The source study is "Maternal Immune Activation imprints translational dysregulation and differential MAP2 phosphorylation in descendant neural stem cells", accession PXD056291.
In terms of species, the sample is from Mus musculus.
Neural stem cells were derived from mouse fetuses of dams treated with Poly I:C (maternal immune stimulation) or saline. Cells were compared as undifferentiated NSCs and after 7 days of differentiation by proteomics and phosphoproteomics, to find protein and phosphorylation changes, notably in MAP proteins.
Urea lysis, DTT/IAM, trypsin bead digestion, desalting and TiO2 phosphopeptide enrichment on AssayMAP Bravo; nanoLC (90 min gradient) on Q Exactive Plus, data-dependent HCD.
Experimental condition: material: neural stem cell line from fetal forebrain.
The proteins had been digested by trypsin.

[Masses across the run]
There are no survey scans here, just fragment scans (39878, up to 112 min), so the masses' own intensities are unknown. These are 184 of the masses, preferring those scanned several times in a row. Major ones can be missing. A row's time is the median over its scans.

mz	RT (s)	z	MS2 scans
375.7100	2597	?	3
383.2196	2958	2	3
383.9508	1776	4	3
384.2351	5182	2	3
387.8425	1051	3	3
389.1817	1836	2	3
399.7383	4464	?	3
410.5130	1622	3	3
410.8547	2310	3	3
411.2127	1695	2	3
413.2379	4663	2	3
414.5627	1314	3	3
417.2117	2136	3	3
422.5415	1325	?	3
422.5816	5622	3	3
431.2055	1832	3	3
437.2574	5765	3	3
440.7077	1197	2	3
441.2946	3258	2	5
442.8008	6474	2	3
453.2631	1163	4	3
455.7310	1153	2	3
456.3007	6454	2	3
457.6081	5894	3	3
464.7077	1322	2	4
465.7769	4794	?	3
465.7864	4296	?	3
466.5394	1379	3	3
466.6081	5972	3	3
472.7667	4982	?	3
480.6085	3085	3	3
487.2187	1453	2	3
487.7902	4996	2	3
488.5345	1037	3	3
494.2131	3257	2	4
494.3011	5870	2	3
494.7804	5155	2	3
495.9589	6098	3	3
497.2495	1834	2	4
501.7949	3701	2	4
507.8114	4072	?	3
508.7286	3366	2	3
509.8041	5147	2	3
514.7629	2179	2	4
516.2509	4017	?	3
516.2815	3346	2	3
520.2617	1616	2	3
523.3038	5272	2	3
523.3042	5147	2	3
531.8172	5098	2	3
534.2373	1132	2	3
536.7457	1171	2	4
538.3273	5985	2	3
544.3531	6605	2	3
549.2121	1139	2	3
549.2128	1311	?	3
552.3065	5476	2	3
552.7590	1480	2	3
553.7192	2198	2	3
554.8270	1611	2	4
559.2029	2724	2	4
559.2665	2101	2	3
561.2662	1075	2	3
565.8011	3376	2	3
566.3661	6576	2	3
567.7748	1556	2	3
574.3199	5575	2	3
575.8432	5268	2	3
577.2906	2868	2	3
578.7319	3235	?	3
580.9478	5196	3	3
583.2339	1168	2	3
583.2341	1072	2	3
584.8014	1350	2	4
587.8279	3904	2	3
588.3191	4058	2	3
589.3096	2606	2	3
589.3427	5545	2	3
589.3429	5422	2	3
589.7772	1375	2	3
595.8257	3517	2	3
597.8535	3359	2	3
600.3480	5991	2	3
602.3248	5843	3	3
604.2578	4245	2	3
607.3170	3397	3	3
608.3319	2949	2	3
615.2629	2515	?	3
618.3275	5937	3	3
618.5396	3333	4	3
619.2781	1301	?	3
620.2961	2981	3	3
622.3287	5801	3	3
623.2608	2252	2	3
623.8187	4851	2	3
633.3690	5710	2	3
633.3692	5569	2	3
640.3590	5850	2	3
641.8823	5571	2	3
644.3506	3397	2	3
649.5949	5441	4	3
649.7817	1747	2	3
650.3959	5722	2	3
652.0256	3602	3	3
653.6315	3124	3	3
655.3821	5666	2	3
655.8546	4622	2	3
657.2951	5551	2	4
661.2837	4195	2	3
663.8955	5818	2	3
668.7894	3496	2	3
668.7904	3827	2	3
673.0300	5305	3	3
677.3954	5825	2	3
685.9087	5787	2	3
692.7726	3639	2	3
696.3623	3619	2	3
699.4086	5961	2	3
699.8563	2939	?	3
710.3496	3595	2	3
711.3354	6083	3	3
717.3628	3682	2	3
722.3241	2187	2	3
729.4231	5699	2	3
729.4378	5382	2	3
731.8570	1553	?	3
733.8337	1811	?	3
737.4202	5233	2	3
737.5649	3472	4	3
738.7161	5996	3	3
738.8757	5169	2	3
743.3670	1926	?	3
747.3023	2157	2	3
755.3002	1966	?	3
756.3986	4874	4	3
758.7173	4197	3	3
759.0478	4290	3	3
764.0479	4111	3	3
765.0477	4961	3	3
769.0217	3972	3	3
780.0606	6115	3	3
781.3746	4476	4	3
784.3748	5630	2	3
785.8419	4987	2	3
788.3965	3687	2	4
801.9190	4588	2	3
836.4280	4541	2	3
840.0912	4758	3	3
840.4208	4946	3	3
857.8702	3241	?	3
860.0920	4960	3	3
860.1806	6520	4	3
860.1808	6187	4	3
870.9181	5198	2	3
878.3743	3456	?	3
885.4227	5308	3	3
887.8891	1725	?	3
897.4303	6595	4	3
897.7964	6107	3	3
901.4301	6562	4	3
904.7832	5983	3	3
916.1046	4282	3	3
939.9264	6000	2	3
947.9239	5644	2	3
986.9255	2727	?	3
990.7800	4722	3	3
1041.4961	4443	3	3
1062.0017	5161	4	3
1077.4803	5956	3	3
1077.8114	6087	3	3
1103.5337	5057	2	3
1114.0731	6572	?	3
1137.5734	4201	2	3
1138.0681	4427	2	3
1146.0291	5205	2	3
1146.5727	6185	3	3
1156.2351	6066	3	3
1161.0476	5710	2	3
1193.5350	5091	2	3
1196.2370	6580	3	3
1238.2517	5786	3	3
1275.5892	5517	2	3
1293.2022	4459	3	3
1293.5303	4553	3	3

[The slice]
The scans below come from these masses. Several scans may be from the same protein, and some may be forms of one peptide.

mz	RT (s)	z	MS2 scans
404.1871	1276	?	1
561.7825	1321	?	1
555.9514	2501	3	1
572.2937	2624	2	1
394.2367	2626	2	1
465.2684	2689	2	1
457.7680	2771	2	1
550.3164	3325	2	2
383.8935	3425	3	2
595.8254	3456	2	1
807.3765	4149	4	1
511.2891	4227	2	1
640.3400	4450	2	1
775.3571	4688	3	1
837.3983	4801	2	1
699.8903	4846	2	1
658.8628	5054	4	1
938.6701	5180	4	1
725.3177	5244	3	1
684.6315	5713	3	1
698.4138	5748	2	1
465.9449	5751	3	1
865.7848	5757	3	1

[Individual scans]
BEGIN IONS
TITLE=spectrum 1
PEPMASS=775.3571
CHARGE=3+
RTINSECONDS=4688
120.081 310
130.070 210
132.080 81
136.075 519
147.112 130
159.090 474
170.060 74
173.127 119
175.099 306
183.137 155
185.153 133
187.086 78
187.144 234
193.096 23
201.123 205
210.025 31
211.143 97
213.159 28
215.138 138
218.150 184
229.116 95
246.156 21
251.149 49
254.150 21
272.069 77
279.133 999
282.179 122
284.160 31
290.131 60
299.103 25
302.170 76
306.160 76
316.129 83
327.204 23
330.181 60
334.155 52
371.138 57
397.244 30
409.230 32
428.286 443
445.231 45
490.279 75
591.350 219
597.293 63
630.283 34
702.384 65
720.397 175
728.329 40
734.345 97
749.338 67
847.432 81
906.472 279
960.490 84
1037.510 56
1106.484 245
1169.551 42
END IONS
Leading candidate: EC[Carbamidomethyl]VQLHGGWGYMWEYPIAK (prob. 90%)
Protein: Long-chain specific acyl-CoA dehydrogenase, mitochondrial (Acadl, P51174)
Assignments: y1+ 147.112, y2+ 218.150, y4+ 428.286, y5+ 591.350, y6+ 720.397, y7+ 906.472, y8+ 1037.510, y2-NH3+ 201.123, y6-H2O+ 702.384, y7-NH3++ 445.231, b2-H2O+ 272.069, b3-H2O+ 371.138, b6-H2O+ 749.338, b10-H2O+ 1106.484, int PI 211.143, int LH 251.149, int PIA 282.179, int WE 316.129, Imm-Y 136.075, Imm-W 159.090

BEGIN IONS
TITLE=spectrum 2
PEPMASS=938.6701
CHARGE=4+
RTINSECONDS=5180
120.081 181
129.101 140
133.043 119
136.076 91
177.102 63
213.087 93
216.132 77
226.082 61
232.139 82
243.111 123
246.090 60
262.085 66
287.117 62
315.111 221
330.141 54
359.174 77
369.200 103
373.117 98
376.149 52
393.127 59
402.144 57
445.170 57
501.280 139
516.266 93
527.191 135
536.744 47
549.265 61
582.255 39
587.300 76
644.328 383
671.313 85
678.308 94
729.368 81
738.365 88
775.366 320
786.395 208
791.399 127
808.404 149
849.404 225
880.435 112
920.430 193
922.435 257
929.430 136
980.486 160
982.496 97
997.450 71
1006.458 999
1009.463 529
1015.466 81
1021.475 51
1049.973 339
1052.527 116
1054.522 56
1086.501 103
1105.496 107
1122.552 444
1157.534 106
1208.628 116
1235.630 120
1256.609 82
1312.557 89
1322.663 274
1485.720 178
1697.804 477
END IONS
Leading candidate: GFSKEELETC[Carbamidomethyl]MVNQSPGC[Carbamidomethyl]PDYSILSFMGAFHGR (prob. 99%)
Protein: 4-aminobutyrate aminotransferase, mitochondrial (Abat, P61922)
Assignments: y2+ 232.139, y3+ 369.200, y4+ 516.266, y5+ 587.300, y6+ 644.328, y7+ 775.366, y8+ 922.435, y9+ 1009.463, y10+ 1122.552, y11+ 1235.630, y12+ 1322.663, y13+ 1485.720, y15+ 1697.804, y15++ 849.404, y16++ 929.430, y18++ 1006.458, y18+++ 671.313, y19++ 1049.973, b5+ 549.265, b6+ 678.308, b7+ 791.399, b8+ 920.430, b9+ 1021.475, b11+ 1312.557, y18-H2O++ 997.450, y20-NH3++ 1105.496, b10-H2O++ 582.255, a2+ 177.102, int PD 213.087, int SK 216.132, int TC[Carbamidomethyl] 262.085, int PGC[Carbamidomethyl] 315.111, int NQS 330.141, int C[Carbamidomethyl]PD 373.117, int PDY 376.149, int TC[Carbamidomethyl]M 393.127, int SPGC[Carbamidomethyl] 402.144, int PGC[Carbamidomethyl]PD 527.191, Imm-F 120.081, Imm-C(cam) 133.043, Imm-Y 136.076
Likely interfering peptide: NMITGTAPLDGC[Carbamidomethyl]ILVVAANDGPMPQTR, 3+, precursor 938.13. Ions: b2+ 246.090, b3+ 359.174, y4+ 501.280, y6+ 729.368, y7+ 786.395, y10+ 1086.501, y11+ 1157.534, y12+ 1256.609

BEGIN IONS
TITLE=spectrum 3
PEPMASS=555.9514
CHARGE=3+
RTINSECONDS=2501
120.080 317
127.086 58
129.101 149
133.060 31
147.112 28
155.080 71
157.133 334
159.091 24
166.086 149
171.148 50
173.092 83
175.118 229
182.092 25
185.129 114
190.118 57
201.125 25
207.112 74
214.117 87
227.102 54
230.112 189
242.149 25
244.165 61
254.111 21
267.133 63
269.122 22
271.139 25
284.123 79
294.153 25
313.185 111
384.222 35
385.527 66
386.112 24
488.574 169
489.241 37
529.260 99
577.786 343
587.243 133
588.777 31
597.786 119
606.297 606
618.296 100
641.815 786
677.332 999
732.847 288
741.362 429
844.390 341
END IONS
Leading candidate: ALQAAGPGRPEGAWER (prob. 99%)
Protein: Uncharacterized protein C2orf72 homolog (Q9CYS6)
Assignments: y1+ 175.118, y5+ 618.296, y7+ 844.390, y9++ 529.260, y10++ 577.786, y11++ 606.297, y12++ 641.815, y13++ 677.332, y14++ 741.362, b2+ 185.129, b3+ 313.185, b4+ 384.222, y11-NH3++ 597.786, y14-NH3++ 732.847, a2+ 157.133, int GP-CO 127.086, int GP 155.080, int PE 227.102, int LQ 242.149, int QAA 271.139, int PEG 284.123, Imm-W 159.091

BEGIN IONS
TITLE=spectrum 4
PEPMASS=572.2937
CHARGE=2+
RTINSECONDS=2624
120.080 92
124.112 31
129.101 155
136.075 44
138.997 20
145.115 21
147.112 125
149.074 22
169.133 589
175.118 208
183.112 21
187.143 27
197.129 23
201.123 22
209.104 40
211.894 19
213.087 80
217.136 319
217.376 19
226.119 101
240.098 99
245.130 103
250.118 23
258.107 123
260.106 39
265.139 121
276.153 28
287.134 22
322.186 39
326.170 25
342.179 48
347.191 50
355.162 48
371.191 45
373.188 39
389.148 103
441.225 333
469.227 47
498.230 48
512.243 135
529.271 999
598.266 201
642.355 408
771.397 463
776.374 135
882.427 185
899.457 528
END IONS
Leading candidate: LMQELPQER (prob. 99%)
Protein: Long-chain specific acyl-CoA dehydrogenase, mitochondrial (Acadl, P51174)
Assignments: y1+ 175.118, y4+ 529.271, y4++ 265.139, y5+ 642.355, y6+ 771.397, y7+ 899.457, b2+ 245.130, b3+ 373.188, y2-NH3+ 287.134, y4-NH3+ 512.243, y7-NH3+ 882.427, y7-H2O++ 441.225, a2+ 217.136, int PQ 226.119, int QE-H2O 240.098, int QE 258.107, int MQ 260.106, int PQE 355.162, int QEL 371.191, int MQE 389.148

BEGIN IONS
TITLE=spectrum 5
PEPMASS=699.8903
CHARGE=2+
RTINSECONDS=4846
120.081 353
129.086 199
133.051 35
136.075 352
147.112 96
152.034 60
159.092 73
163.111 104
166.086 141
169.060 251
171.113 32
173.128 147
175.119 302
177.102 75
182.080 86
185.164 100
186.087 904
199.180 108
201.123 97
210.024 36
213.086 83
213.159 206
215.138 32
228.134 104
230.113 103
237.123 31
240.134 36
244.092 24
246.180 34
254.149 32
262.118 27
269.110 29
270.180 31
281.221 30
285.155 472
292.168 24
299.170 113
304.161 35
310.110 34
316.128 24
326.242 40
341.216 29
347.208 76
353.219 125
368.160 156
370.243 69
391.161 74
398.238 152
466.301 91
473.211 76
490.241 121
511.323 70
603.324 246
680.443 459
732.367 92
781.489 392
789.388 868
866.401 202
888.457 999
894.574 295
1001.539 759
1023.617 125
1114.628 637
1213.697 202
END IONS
Leading candidate: GQVLLVGELWER (prob. 99%)
Protein: Uncharacterized protein C2orf72 homolog (Q9CYS6)
Assignments: y1+ 175.119, y2+ 304.161, y3+ 490.241, y4+ 603.324, y5+ 732.367, y6+ 789.388, y7+ 888.457, y8+ 1001.539, y9+ 1114.628, y10+ 1213.697, b2+ 186.087, b3+ 285.155, b4+ 398.238, b5+ 511.323, y3-NH3+ 473.211, b2-NH3+ 169.060, a4+ 370.243, int VL-CO 185.164, int VL 213.159, int QV 228.134, int LVG 270.180, int WE 316.128, int VLL 326.242, int QVL 341.216, Imm-W 159.092

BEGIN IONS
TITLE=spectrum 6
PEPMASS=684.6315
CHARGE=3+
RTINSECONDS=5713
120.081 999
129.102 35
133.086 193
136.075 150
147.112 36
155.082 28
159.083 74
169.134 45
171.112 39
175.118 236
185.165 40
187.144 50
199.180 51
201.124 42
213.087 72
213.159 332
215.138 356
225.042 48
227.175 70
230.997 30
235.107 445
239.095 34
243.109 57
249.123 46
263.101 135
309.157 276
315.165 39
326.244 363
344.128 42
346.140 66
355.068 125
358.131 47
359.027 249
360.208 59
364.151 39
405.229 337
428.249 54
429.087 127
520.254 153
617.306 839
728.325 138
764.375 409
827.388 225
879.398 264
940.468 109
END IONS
Leading candidate: DFTFNQDSFADFPDMVR (prob. 99%)
Protein: Lysosomal alpha-glucosidase (Gaa, P70699)
Assignments: y1+ 175.118, y3+ 405.229, y4+ 520.254, y5+ 617.306, y5++ 309.157, y6+ 764.375, y7+ 879.398, b2+ 263.101, b3+ 364.151, b3-H2O+ 346.140, a2+ 235.107, int PD 213.087, int NQ 243.109, int FT 249.123, int PDM 344.128, Imm-F 120.081

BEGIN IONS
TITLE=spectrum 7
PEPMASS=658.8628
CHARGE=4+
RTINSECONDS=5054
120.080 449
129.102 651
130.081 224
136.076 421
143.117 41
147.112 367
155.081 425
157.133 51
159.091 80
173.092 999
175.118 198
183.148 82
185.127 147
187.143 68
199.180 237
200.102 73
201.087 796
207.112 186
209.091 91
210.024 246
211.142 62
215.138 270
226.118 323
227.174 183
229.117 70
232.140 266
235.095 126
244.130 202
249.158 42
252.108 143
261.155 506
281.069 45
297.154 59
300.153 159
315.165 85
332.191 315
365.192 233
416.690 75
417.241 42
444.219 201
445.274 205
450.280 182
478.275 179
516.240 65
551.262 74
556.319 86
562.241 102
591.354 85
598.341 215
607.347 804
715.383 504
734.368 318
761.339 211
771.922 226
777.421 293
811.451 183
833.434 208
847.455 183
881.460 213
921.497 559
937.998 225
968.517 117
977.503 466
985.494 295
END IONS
Leading candidate: AEIINHLADLLTDQREEILLANK (prob. 90%)
Protein: Delta-1-pyrroline-5-carboxylate synthase (Aldh18a1, Q9Z110)
Assignments: y1+ 147.112, y2+ 261.155, y3+ 332.191, y4+ 445.274, y10++ 607.347, y12++ 715.383, y13++ 771.922, y16++ 921.497, y21+++ 811.451, b2+ 201.087, b9+ 977.503, y1-H2O+ 129.102, y2-NH3+ 244.130, y3-NH3+ 315.165, y10-H2O++ 598.341, a2+ 173.092, int LA-CO 157.133, int LA 185.127, int LT-CO 187.143, int II-CO 199.180, int LT 215.138, int II 227.174, int DL 229.117, int NH 252.108, int LAD 300.153, int INH 365.192, int IINH 478.275

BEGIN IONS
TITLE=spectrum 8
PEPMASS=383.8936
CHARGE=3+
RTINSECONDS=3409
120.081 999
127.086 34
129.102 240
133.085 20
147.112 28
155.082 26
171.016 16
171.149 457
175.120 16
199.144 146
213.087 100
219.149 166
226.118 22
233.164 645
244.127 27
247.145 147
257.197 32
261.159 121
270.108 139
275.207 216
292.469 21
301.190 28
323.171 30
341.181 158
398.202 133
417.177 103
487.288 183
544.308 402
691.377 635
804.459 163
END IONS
Leading candidate: VVFIFGPDKK (prob. 99%)
Protein: Peroxiredoxin-6 (Prdx6, O08709)
Assignments: y1+ 147.112, y2+ 275.207, y4+ 487.288, y5+ 544.308, y6+ 691.377, y7+ 804.459, b2+ 199.144, y1-H2O+ 129.102, y2-H2O+ 257.197, a2+ 171.149, int GP-CO 127.086, int GP 155.082, int PD 213.087, int VF-CO 219.149, int FI-CO 233.164, int DK 244.127, int VF 247.145, int FI 261.159, int GPD 270.108, int PDK 341.181, int GPDK 398.202, int FGPD 417.177, Imm-F 120.081

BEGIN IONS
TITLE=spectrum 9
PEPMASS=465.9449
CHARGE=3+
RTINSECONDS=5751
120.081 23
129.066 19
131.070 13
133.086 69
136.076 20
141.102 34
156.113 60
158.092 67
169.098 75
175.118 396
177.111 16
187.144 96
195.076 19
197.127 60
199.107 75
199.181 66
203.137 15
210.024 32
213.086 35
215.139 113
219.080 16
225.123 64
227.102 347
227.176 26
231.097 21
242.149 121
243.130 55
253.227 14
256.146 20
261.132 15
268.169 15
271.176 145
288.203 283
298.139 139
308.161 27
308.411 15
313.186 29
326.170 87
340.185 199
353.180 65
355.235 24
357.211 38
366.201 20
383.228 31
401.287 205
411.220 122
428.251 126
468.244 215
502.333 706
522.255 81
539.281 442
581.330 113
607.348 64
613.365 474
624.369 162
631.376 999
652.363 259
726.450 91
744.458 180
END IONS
Leading candidate: APELQLLETLLR (prob. 99%)
Protein: Uncharacterized protein C2orf72 homolog (Q9CYS6)
Assignments: y1+ 175.118, y2+ 288.203, y3+ 401.287, y4+ 502.333, y5+ 631.376, y6+ 744.458, b2+ 169.098, b3+ 298.139, b4+ 411.220, b5+ 539.281, b6+ 652.363, y1-NH3+ 158.092, y2-NH3+ 271.176, y5-H2O+ 613.365, y6-H2O+ 726.450, b5-NH3+ 522.255, a2+ 141.102, a4+ 383.228, a6+ 624.369, int TL-CO 187.144, int TL-H2O 197.127, int PE-CO 199.107, int LL-CO 199.181, int ET-H2O 213.086, int TL 215.139, int PE 227.102, int LL 227.176, int ET 231.097, int LQ 242.149, int PEL 340.185, int LQL 355.235, int PELQ 468.244, int PELQL 581.330

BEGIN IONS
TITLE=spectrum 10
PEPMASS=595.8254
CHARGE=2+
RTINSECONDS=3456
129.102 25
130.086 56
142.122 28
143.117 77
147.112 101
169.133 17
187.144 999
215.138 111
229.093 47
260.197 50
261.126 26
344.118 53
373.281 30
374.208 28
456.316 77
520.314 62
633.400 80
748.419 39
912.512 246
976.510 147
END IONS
Leading candidate: TLNNDIM[Oxidation]LIK (prob. 90%) / TLNNDIM[Oxidation]LLK (prob. 10%)
Leucine and isoleucine cannot be told apart here.
Protein: Serine protease 1 (PRSS1, P00760, Bos taurus) (or a close relative), a common contaminant
Assignments under the best match: y1+ 147.112, y2+ 260.197, y3+ 373.281, y4+ 520.314, y5+ 633.400, y6+ 748.419, y8+ 976.510, b2+ 215.138, y1-H2O+ 129.102, y1-NH3+ 130.086, y4-CH4SO+ 456.316, y8-CH4SO+ 912.512, a2+ 187.144, int NN 229.093, int IM[Oxidation] 261.126, int NND 344.118, int IM[Oxidation]L 374.208

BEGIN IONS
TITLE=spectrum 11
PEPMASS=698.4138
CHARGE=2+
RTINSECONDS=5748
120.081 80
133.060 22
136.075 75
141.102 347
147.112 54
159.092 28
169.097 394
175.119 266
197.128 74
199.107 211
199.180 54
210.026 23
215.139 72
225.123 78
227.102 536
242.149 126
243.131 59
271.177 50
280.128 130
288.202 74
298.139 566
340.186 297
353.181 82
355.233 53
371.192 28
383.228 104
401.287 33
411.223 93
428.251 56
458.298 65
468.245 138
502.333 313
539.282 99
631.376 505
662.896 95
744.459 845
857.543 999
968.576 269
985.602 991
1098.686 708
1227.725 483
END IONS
Same neutral mass as scan 9, in a different charge state and at about the same time. Shared peaks include that scan's b4+, b5+, y1+, y2+, y3+, y4+, y5+ and y6+.
Leading candidate: APELQLLETLLR (prob. 99%)
Protein: Uncharacterized protein C2orf72 homolog (Q9CYS6)
Assignments: y1+ 175.119, y2+ 288.202, y3+ 401.287, y4+ 502.333, y5+ 631.376, y6+ 744.459, y7+ 857.543, y8+ 985.602, y9+ 1098.686, y10+ 1227.725, y11++ 662.896, b2+ 169.097, b3+ 298.139, b4+ 411.223, b5+ 539.282, y2-NH3+ 271.177, y8-NH3+ 968.576, b3-H2O+ 280.128, a2+ 141.102, a4+ 383.228, int TL-H2O 197.128, int PE-CO 199.107, int TL 215.139, int EL-H2O 225.123, int PE 227.102, int LQ 242.149, int EL 243.131, int PEL 340.186, int ELQ-H2O 353.181, int LQL 355.233, int ELQ 371.192, int PELQ 468.245

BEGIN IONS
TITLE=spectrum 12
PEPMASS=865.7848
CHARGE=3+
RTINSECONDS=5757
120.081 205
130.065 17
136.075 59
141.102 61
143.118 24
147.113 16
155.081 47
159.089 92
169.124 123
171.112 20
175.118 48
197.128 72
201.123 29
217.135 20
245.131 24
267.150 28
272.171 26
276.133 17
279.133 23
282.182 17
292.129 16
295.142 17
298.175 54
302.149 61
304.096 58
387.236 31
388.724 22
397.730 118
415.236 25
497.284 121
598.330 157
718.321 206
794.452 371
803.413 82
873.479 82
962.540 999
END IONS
Leading candidate: TGANAQFLPGFLMGDLPAPVTPQPR (prob. 90%)
Protein: Nucleoporin NUP35 (Nup35, Q8R4R6)
Assignments: y1+ 175.118, y2+ 272.171, y4+ 497.284, y5+ 598.330, y7+ 794.452, y7++ 397.730, y9+ 962.540, b8+ 803.413, y7-H2O++ 388.724, int PG 155.081, int PV 197.128, int VT 201.123, int LM-CO 217.135, int LM 245.131, int QF 276.133, int LPA 282.182, int PVT 298.175, int PGF 302.149, int MGD 304.096, int FLPG 415.236, Imm-F 120.081

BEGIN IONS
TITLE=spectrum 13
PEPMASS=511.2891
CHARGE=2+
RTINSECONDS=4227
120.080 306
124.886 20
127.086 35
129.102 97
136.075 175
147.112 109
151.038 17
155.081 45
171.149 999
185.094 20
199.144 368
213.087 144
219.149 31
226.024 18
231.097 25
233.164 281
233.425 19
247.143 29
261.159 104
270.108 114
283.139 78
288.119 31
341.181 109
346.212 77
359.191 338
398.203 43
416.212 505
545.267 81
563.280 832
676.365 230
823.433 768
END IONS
Relative to scan 8, this peptide measures about 128.10 Da lighter. The peaks in common include scan 8's b2+ and y1+. Shifted by that mass: scan 8's y4+ to 359.191 (y3+ here), y5+ to 416.212 (y4+ here), y6+ to 563.280 (y5+ here), y7+ to 676.365 (y6+ here).
Leading candidate: VVFIFGPDK (prob. 99%)
Protein: Peroxiredoxin-6 (Prdx6, O08709)
Assignments: y1+ 147.112, y3+ 359.191, y4+ 416.212, y5+ 563.280, y6+ 676.365, y7+ 823.433, b2+ 199.144, b3+ 346.212, y1-H2O+ 129.102, y3-H2O+ 341.181, y4-H2O+ 398.203, y5-H2O+ 545.267, a2+ 171.149, int GP-CO 127.086, int GP 155.081, int PD-CO 185.094, int PD 213.087, int VF-CO 219.149, int FI-CO 233.164, int VF 247.143, int FI 261.159, int GPD 270.108, Imm-F 120.080

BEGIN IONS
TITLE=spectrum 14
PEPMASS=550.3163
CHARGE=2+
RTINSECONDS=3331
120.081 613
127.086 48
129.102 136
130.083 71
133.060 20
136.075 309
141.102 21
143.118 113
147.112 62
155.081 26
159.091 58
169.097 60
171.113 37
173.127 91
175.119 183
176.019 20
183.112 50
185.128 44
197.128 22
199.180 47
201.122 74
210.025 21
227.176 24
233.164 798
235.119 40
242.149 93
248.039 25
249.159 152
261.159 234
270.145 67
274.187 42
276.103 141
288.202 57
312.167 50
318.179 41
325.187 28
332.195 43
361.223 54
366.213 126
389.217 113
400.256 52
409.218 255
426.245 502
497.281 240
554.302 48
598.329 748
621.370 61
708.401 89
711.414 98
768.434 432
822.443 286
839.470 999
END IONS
Leading candidate: FILGAHSINK (prob. 50%)
Protein: Granzyme A (Gzma, P11032), if the peptide is right
Assignments: y1+ 147.112, y5+ 598.329, b2+ 261.159, b8+ 839.470, y1-H2O+ 129.102, y8-NH3+ 822.443, a2+ 233.164, int LG-CO 143.118, int LG 171.113, int SI-CO 173.127, int SI-H2O 183.112, int IL-CO 199.180, int SI 201.122, int IL 227.176, int LGA 242.149, int AHSI 409.218, Imm-F 120.081

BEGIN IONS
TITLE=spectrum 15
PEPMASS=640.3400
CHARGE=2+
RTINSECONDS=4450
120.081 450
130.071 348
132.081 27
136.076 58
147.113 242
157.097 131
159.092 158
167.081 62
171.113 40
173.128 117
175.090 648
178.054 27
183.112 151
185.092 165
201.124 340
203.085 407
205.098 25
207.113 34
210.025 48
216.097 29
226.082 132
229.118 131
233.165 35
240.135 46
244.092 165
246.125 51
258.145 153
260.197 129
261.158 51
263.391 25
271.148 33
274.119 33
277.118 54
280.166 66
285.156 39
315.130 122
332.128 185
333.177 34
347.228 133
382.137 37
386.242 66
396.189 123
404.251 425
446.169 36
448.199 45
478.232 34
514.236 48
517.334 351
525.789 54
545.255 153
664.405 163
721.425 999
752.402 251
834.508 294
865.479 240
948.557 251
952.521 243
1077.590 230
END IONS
Leading candidate: MAENLGFLGSLK (prob. 99%)
Protein: Succinate--CoA ligase [GDP-forming] subunit beta, mitochondrial (Suclg2, Q9Z2I8)
Assignments: y1+ 147.113, y2+ 260.197, y3+ 347.228, y4+ 404.251, y5+ 517.334, y6+ 664.405, y7+ 721.425, y8+ 834.508, y9+ 948.557, y10+ 1077.590, b2+ 203.085, b3+ 332.128, b4+ 446.169, y4-H2O+ 386.242, a2+ 175.090, int LG 171.113, int SL-CO 173.128, int SL-H2O 183.112, int SL 201.124, int GF 205.098, int EN-CO 216.097, int EN-H2O 226.082, int FL-CO 233.165, int LGS-H2O 240.135, int EN 244.092, int LGS 258.145, int FL 261.158, int NLG 285.156, int AEN 315.130, Imm-F 120.081

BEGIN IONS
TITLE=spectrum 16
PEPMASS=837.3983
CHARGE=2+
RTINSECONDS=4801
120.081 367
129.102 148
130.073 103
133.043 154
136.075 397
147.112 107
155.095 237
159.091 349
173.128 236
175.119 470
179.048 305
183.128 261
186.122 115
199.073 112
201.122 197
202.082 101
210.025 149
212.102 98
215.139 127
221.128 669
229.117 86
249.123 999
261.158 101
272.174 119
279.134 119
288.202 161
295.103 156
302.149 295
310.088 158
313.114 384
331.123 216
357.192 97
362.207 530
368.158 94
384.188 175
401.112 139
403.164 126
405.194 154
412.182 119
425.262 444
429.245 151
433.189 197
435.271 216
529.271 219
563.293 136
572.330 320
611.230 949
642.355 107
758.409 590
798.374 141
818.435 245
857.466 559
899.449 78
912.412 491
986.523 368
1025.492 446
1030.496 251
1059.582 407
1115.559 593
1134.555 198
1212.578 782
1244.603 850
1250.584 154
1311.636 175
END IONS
Leading candidate: ESNVEEEVWHFLR (prob. 99%)
Protein: Inorganic pyrophosphatase 2, mitochondrial (Ppa2, Q91VM9)
Assignments: y1+ 175.119, y2+ 288.202, y3+ 435.271, y4+ 572.330, y5+ 758.409, y6++ 429.245, y7+ 986.523, y8+ 1115.559, y9+ 1244.603, b3+ 331.123, b2-H2O+ 199.073, b3-H2O+ 313.114, b4-H2O+ 412.182, Imm-F 120.081, Imm-W 159.091

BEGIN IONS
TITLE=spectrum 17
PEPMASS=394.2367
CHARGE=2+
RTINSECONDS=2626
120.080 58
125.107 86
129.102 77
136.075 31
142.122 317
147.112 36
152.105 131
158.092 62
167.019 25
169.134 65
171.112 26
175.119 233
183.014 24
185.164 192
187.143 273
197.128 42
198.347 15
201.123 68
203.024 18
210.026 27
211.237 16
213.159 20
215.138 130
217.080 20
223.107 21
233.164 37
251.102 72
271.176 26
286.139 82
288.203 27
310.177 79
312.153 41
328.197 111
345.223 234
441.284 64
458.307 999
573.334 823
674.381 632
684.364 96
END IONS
Leading candidate: LTDIGIR (prob. 98%)
Protein: a variant or close relative of Long-chain specific acyl-CoA dehydrogenase, mitochondrial (Acadl, P51174)
Assignments: y1+ 175.119, y2+ 288.203, y3+ 345.223, y4+ 458.307, y5+ 573.334, y6+ 674.381, b2+ 215.138, y1-NH3+ 158.092, y2-NH3+ 271.176, y3-NH3+ 328.197, y4-NH3+ 441.284, b2-H2O+ 197.128, b3-H2O+ 312.153, a2+ 187.143, int IG 171.112, int TD 217.080, int DIG 286.139

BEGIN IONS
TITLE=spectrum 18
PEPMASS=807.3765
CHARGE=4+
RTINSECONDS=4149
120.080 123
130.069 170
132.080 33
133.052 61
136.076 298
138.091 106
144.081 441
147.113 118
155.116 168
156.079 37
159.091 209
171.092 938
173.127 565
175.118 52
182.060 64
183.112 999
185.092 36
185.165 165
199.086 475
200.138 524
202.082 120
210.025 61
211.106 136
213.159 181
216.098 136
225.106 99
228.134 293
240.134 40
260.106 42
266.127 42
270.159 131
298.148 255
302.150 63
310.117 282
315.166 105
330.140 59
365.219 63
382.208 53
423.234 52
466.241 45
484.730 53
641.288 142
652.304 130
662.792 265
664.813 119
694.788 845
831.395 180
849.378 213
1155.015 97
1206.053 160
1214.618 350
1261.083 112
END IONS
Leading candidate: no confident match

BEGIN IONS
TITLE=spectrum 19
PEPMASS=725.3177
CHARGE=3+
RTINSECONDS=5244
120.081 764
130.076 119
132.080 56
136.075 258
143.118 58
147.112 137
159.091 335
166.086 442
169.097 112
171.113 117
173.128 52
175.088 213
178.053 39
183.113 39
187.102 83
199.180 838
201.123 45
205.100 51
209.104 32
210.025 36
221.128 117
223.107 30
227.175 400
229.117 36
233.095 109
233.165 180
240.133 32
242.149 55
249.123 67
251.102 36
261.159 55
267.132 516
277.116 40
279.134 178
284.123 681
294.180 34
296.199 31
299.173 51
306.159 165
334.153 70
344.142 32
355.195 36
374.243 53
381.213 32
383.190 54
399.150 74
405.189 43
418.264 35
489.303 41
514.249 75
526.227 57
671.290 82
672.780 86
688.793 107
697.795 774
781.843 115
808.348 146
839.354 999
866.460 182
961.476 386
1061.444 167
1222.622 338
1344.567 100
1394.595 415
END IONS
Leading candidate: FWAHEHWGLDDPADVMTF (prob. 99%)
Protein: 4-aminobutyrate aminotransferase, mitochondrial (Abat, P61922)
Assignments: y1+ 166.086, y2+ 267.132, b2+ 334.153, b3+ 405.189, b5+ 671.290, b6+ 808.348, b8++ 526.227, b11+ 1394.595, b11++ 697.795, b13++ 781.843, b14++ 839.354, y2-H2O+ 249.123, b11-H2O++ 688.793, a2+ 306.159, int GL-CO 143.118, int PA 169.097, int GL 171.113, int LD-CO 201.123, int MT-CO 205.100, int AH 209.104, int LD 229.117, int MT 233.095, int DPA 284.123, int LDD 344.142, int PADV 383.190, int DDPA 399.150, Imm-F 120.081, Imm-W 159.091

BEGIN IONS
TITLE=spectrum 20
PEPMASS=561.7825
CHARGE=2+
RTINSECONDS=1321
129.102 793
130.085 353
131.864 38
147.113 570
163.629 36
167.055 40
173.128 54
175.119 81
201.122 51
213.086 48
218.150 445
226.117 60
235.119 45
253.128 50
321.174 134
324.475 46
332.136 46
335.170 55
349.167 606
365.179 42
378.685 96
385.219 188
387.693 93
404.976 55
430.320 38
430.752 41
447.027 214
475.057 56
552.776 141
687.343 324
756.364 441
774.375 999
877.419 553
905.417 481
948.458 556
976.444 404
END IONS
Leading candidate: RLDSGSASMAK (prob. 99%)
Protein: Long-chain specific acyl-CoA dehydrogenase, mitochondrial (Acadl, P51174)
Assignments: y1+ 147.113, y2+ 218.150, b3+ 385.219, b7+ 687.343, b8+ 774.375, b8++ 387.693, b9+ 905.417, b10+ 976.444, y1-H2O+ 129.102, y1-NH3+ 130.085, y2-NH3+ 201.122, b7-H2O++ 335.170, b8-H2O+ 756.364, b8-H2O++ 378.685, a9+ 877.419, a10+ 948.458, precursor-H2O++ 552.776

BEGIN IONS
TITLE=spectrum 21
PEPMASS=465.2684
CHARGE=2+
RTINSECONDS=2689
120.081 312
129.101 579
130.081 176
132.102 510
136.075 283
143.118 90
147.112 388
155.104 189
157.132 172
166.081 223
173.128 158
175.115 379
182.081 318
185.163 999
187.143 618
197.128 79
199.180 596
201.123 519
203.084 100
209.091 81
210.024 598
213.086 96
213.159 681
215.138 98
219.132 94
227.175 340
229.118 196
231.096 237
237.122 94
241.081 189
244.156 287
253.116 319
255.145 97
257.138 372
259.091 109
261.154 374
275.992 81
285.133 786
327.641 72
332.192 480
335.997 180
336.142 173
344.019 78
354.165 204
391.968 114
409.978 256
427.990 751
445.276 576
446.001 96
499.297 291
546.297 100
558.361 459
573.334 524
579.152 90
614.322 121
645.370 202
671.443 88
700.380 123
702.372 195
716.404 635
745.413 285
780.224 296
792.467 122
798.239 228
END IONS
Relative to scan 7, this peptide measures about 1702.90 Da lighter. The peaks in common include that scan's y1+, y2+, y3+ and y4+.
Leading candidate: EEILLANK (prob. 99%)
Protein: Delta-1-pyrroline-5-carboxylate synthase (Aldh18a1, Q9Z110)
Assignments: y1+ 147.112, y2+ 261.154, y3+ 332.192, y4+ 445.276, y5+ 558.361, y6+ 671.443, b2+ 259.091, y1-H2O+ 129.101, b2-H2O+ 241.081, b3-H2O+ 354.165, a2+ 231.096

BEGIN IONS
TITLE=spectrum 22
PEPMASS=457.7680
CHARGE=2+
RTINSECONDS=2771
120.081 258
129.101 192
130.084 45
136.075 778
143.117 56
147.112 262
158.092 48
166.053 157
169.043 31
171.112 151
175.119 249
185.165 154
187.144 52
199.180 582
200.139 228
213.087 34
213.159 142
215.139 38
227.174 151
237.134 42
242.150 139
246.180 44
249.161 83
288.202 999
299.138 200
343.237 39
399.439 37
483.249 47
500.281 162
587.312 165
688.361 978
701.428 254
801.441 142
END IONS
Leading candidate: LLSPESLR (prob. 70%) / LLSVETPR (prob. 5%)
More than one sequence is compatible with the scan.
Protein: Thioredoxin domain-containing protein 3 (Nme8, Q715T0), if the peptide is right
Assignments under the best match: y1+ 175.119, y2+ 288.202, y6+ 688.361, y7+ 801.441, b2+ 227.174, y1-NH3+ 158.092, a2+ 199.180

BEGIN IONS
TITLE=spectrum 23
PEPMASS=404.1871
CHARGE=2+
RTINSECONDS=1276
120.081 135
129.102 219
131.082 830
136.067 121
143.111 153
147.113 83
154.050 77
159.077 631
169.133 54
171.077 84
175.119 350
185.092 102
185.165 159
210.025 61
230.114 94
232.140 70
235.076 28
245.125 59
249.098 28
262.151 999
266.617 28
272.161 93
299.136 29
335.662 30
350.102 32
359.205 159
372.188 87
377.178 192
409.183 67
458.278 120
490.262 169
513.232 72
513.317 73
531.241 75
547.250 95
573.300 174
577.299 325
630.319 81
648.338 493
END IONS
Leading candidate: SM[Oxidation]DVPSR (prob. 99%)
Protein: U2 snRNP-associated SURP motif-containing protein (U2surp, Q6NV83)
Assignments: y1+ 175.119, y2+ 262.151, y3+ 359.205, y4+ 458.278, y5+ 573.300, b2+ 235.076, b3+ 350.102, y2-NH3+ 245.125, b2-CH4SO+ 171.077, precursor-CH4SO++ 372.188

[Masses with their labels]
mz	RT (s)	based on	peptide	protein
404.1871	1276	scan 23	SM[Oxidation]DVPSR	U2surp
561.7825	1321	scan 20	RLDSGSASMAK	Acadl
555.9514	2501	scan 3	ALQAAGPGRPEGAWER	Uncharacterized protein C2orf72 homolog (Q9CYS6)
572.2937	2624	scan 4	LMQELPQER	Acadl
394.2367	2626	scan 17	LTDIGIR	a variant or close relative of Acadl
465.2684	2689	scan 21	EEILLANK	Aldh18a1
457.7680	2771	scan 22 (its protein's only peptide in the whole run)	LLSPESLR (uncertain)	Nme8, if the peptide is right (rests on one peptide)
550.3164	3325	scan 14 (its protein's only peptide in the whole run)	FILGAHSINK (only a guess)	Gzma, if the peptide is right (rests on one peptide)
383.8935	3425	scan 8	VVFIFGPDKK	Prdx6
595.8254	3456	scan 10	TLNNDIM[Oxidation]LIK	PRSS1 of Bos taurus (or a close relative), a contaminant
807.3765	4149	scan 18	not assigned	-
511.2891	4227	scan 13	VVFIFGPDK	Prdx6
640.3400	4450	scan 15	MAENLGFLGSLK	Suclg2
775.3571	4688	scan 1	EC[Carbamidomethyl]VQLHGGWGYMWEYPIAK	Acadl
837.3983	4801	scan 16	ESNVEEEVWHFLR	Ppa2
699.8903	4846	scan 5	GQVLLVGELWER	Uncharacterized protein C2orf72 homolog (Q9CYS6)
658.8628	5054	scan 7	AEIINHLADLLTDQREEILLANK	Aldh18a1
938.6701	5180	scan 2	GFSKEELETC[Carbamidomethyl]MVNQSPGC[Carbamidomethyl]PDYSILSFMGAFHGR	Abat
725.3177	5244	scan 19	FWAHEHWGLDDPADVMTF	Abat
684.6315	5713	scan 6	DFTFNQDSFADFPDMVR	Gaa
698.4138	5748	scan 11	APELQLLETLLR	Uncharacterized protein C2orf72 homolog (Q9CYS6)
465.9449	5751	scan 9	APELQLLETLLR	Uncharacterized protein C2orf72 homolog (Q9CYS6)
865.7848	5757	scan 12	TGANAQFLPGFLMGDLPAPVTPQPR	Nup35

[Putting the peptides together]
- Scans 1, 4, 17 and 20: 4 peptides of Long-chain specific acyl-CoA dehydrogenase, mitochondrial (Acadl, P51174) or of its close relatives.
- Scans 2 and 19: 2 peptides of 4-aminobutyrate aminotransferase, mitochondrial (Abat, P61922). These scans cover residues 188-220 and 338-355 of its 500 residues.
- Scans 3, 5, 9 and 11: 3 peptides of Uncharacterized protein C2orf72 homolog (Q9CYS6). These scans cover residues 31-42, 149-160 and 194-209 of its 286 residues.
- Scans 7 and 21: 2 peptides of Delta-1-pyrroline-5-carboxylate synthase (Aldh18a1, Q9Z110). These scans cover residues 386-408 of its 795 residues.
- Scans 8 and 13: 2 peptides of Peroxiredoxin-6 (Prdx6, O08709). These scans cover residues 133-142 of its 224 residues.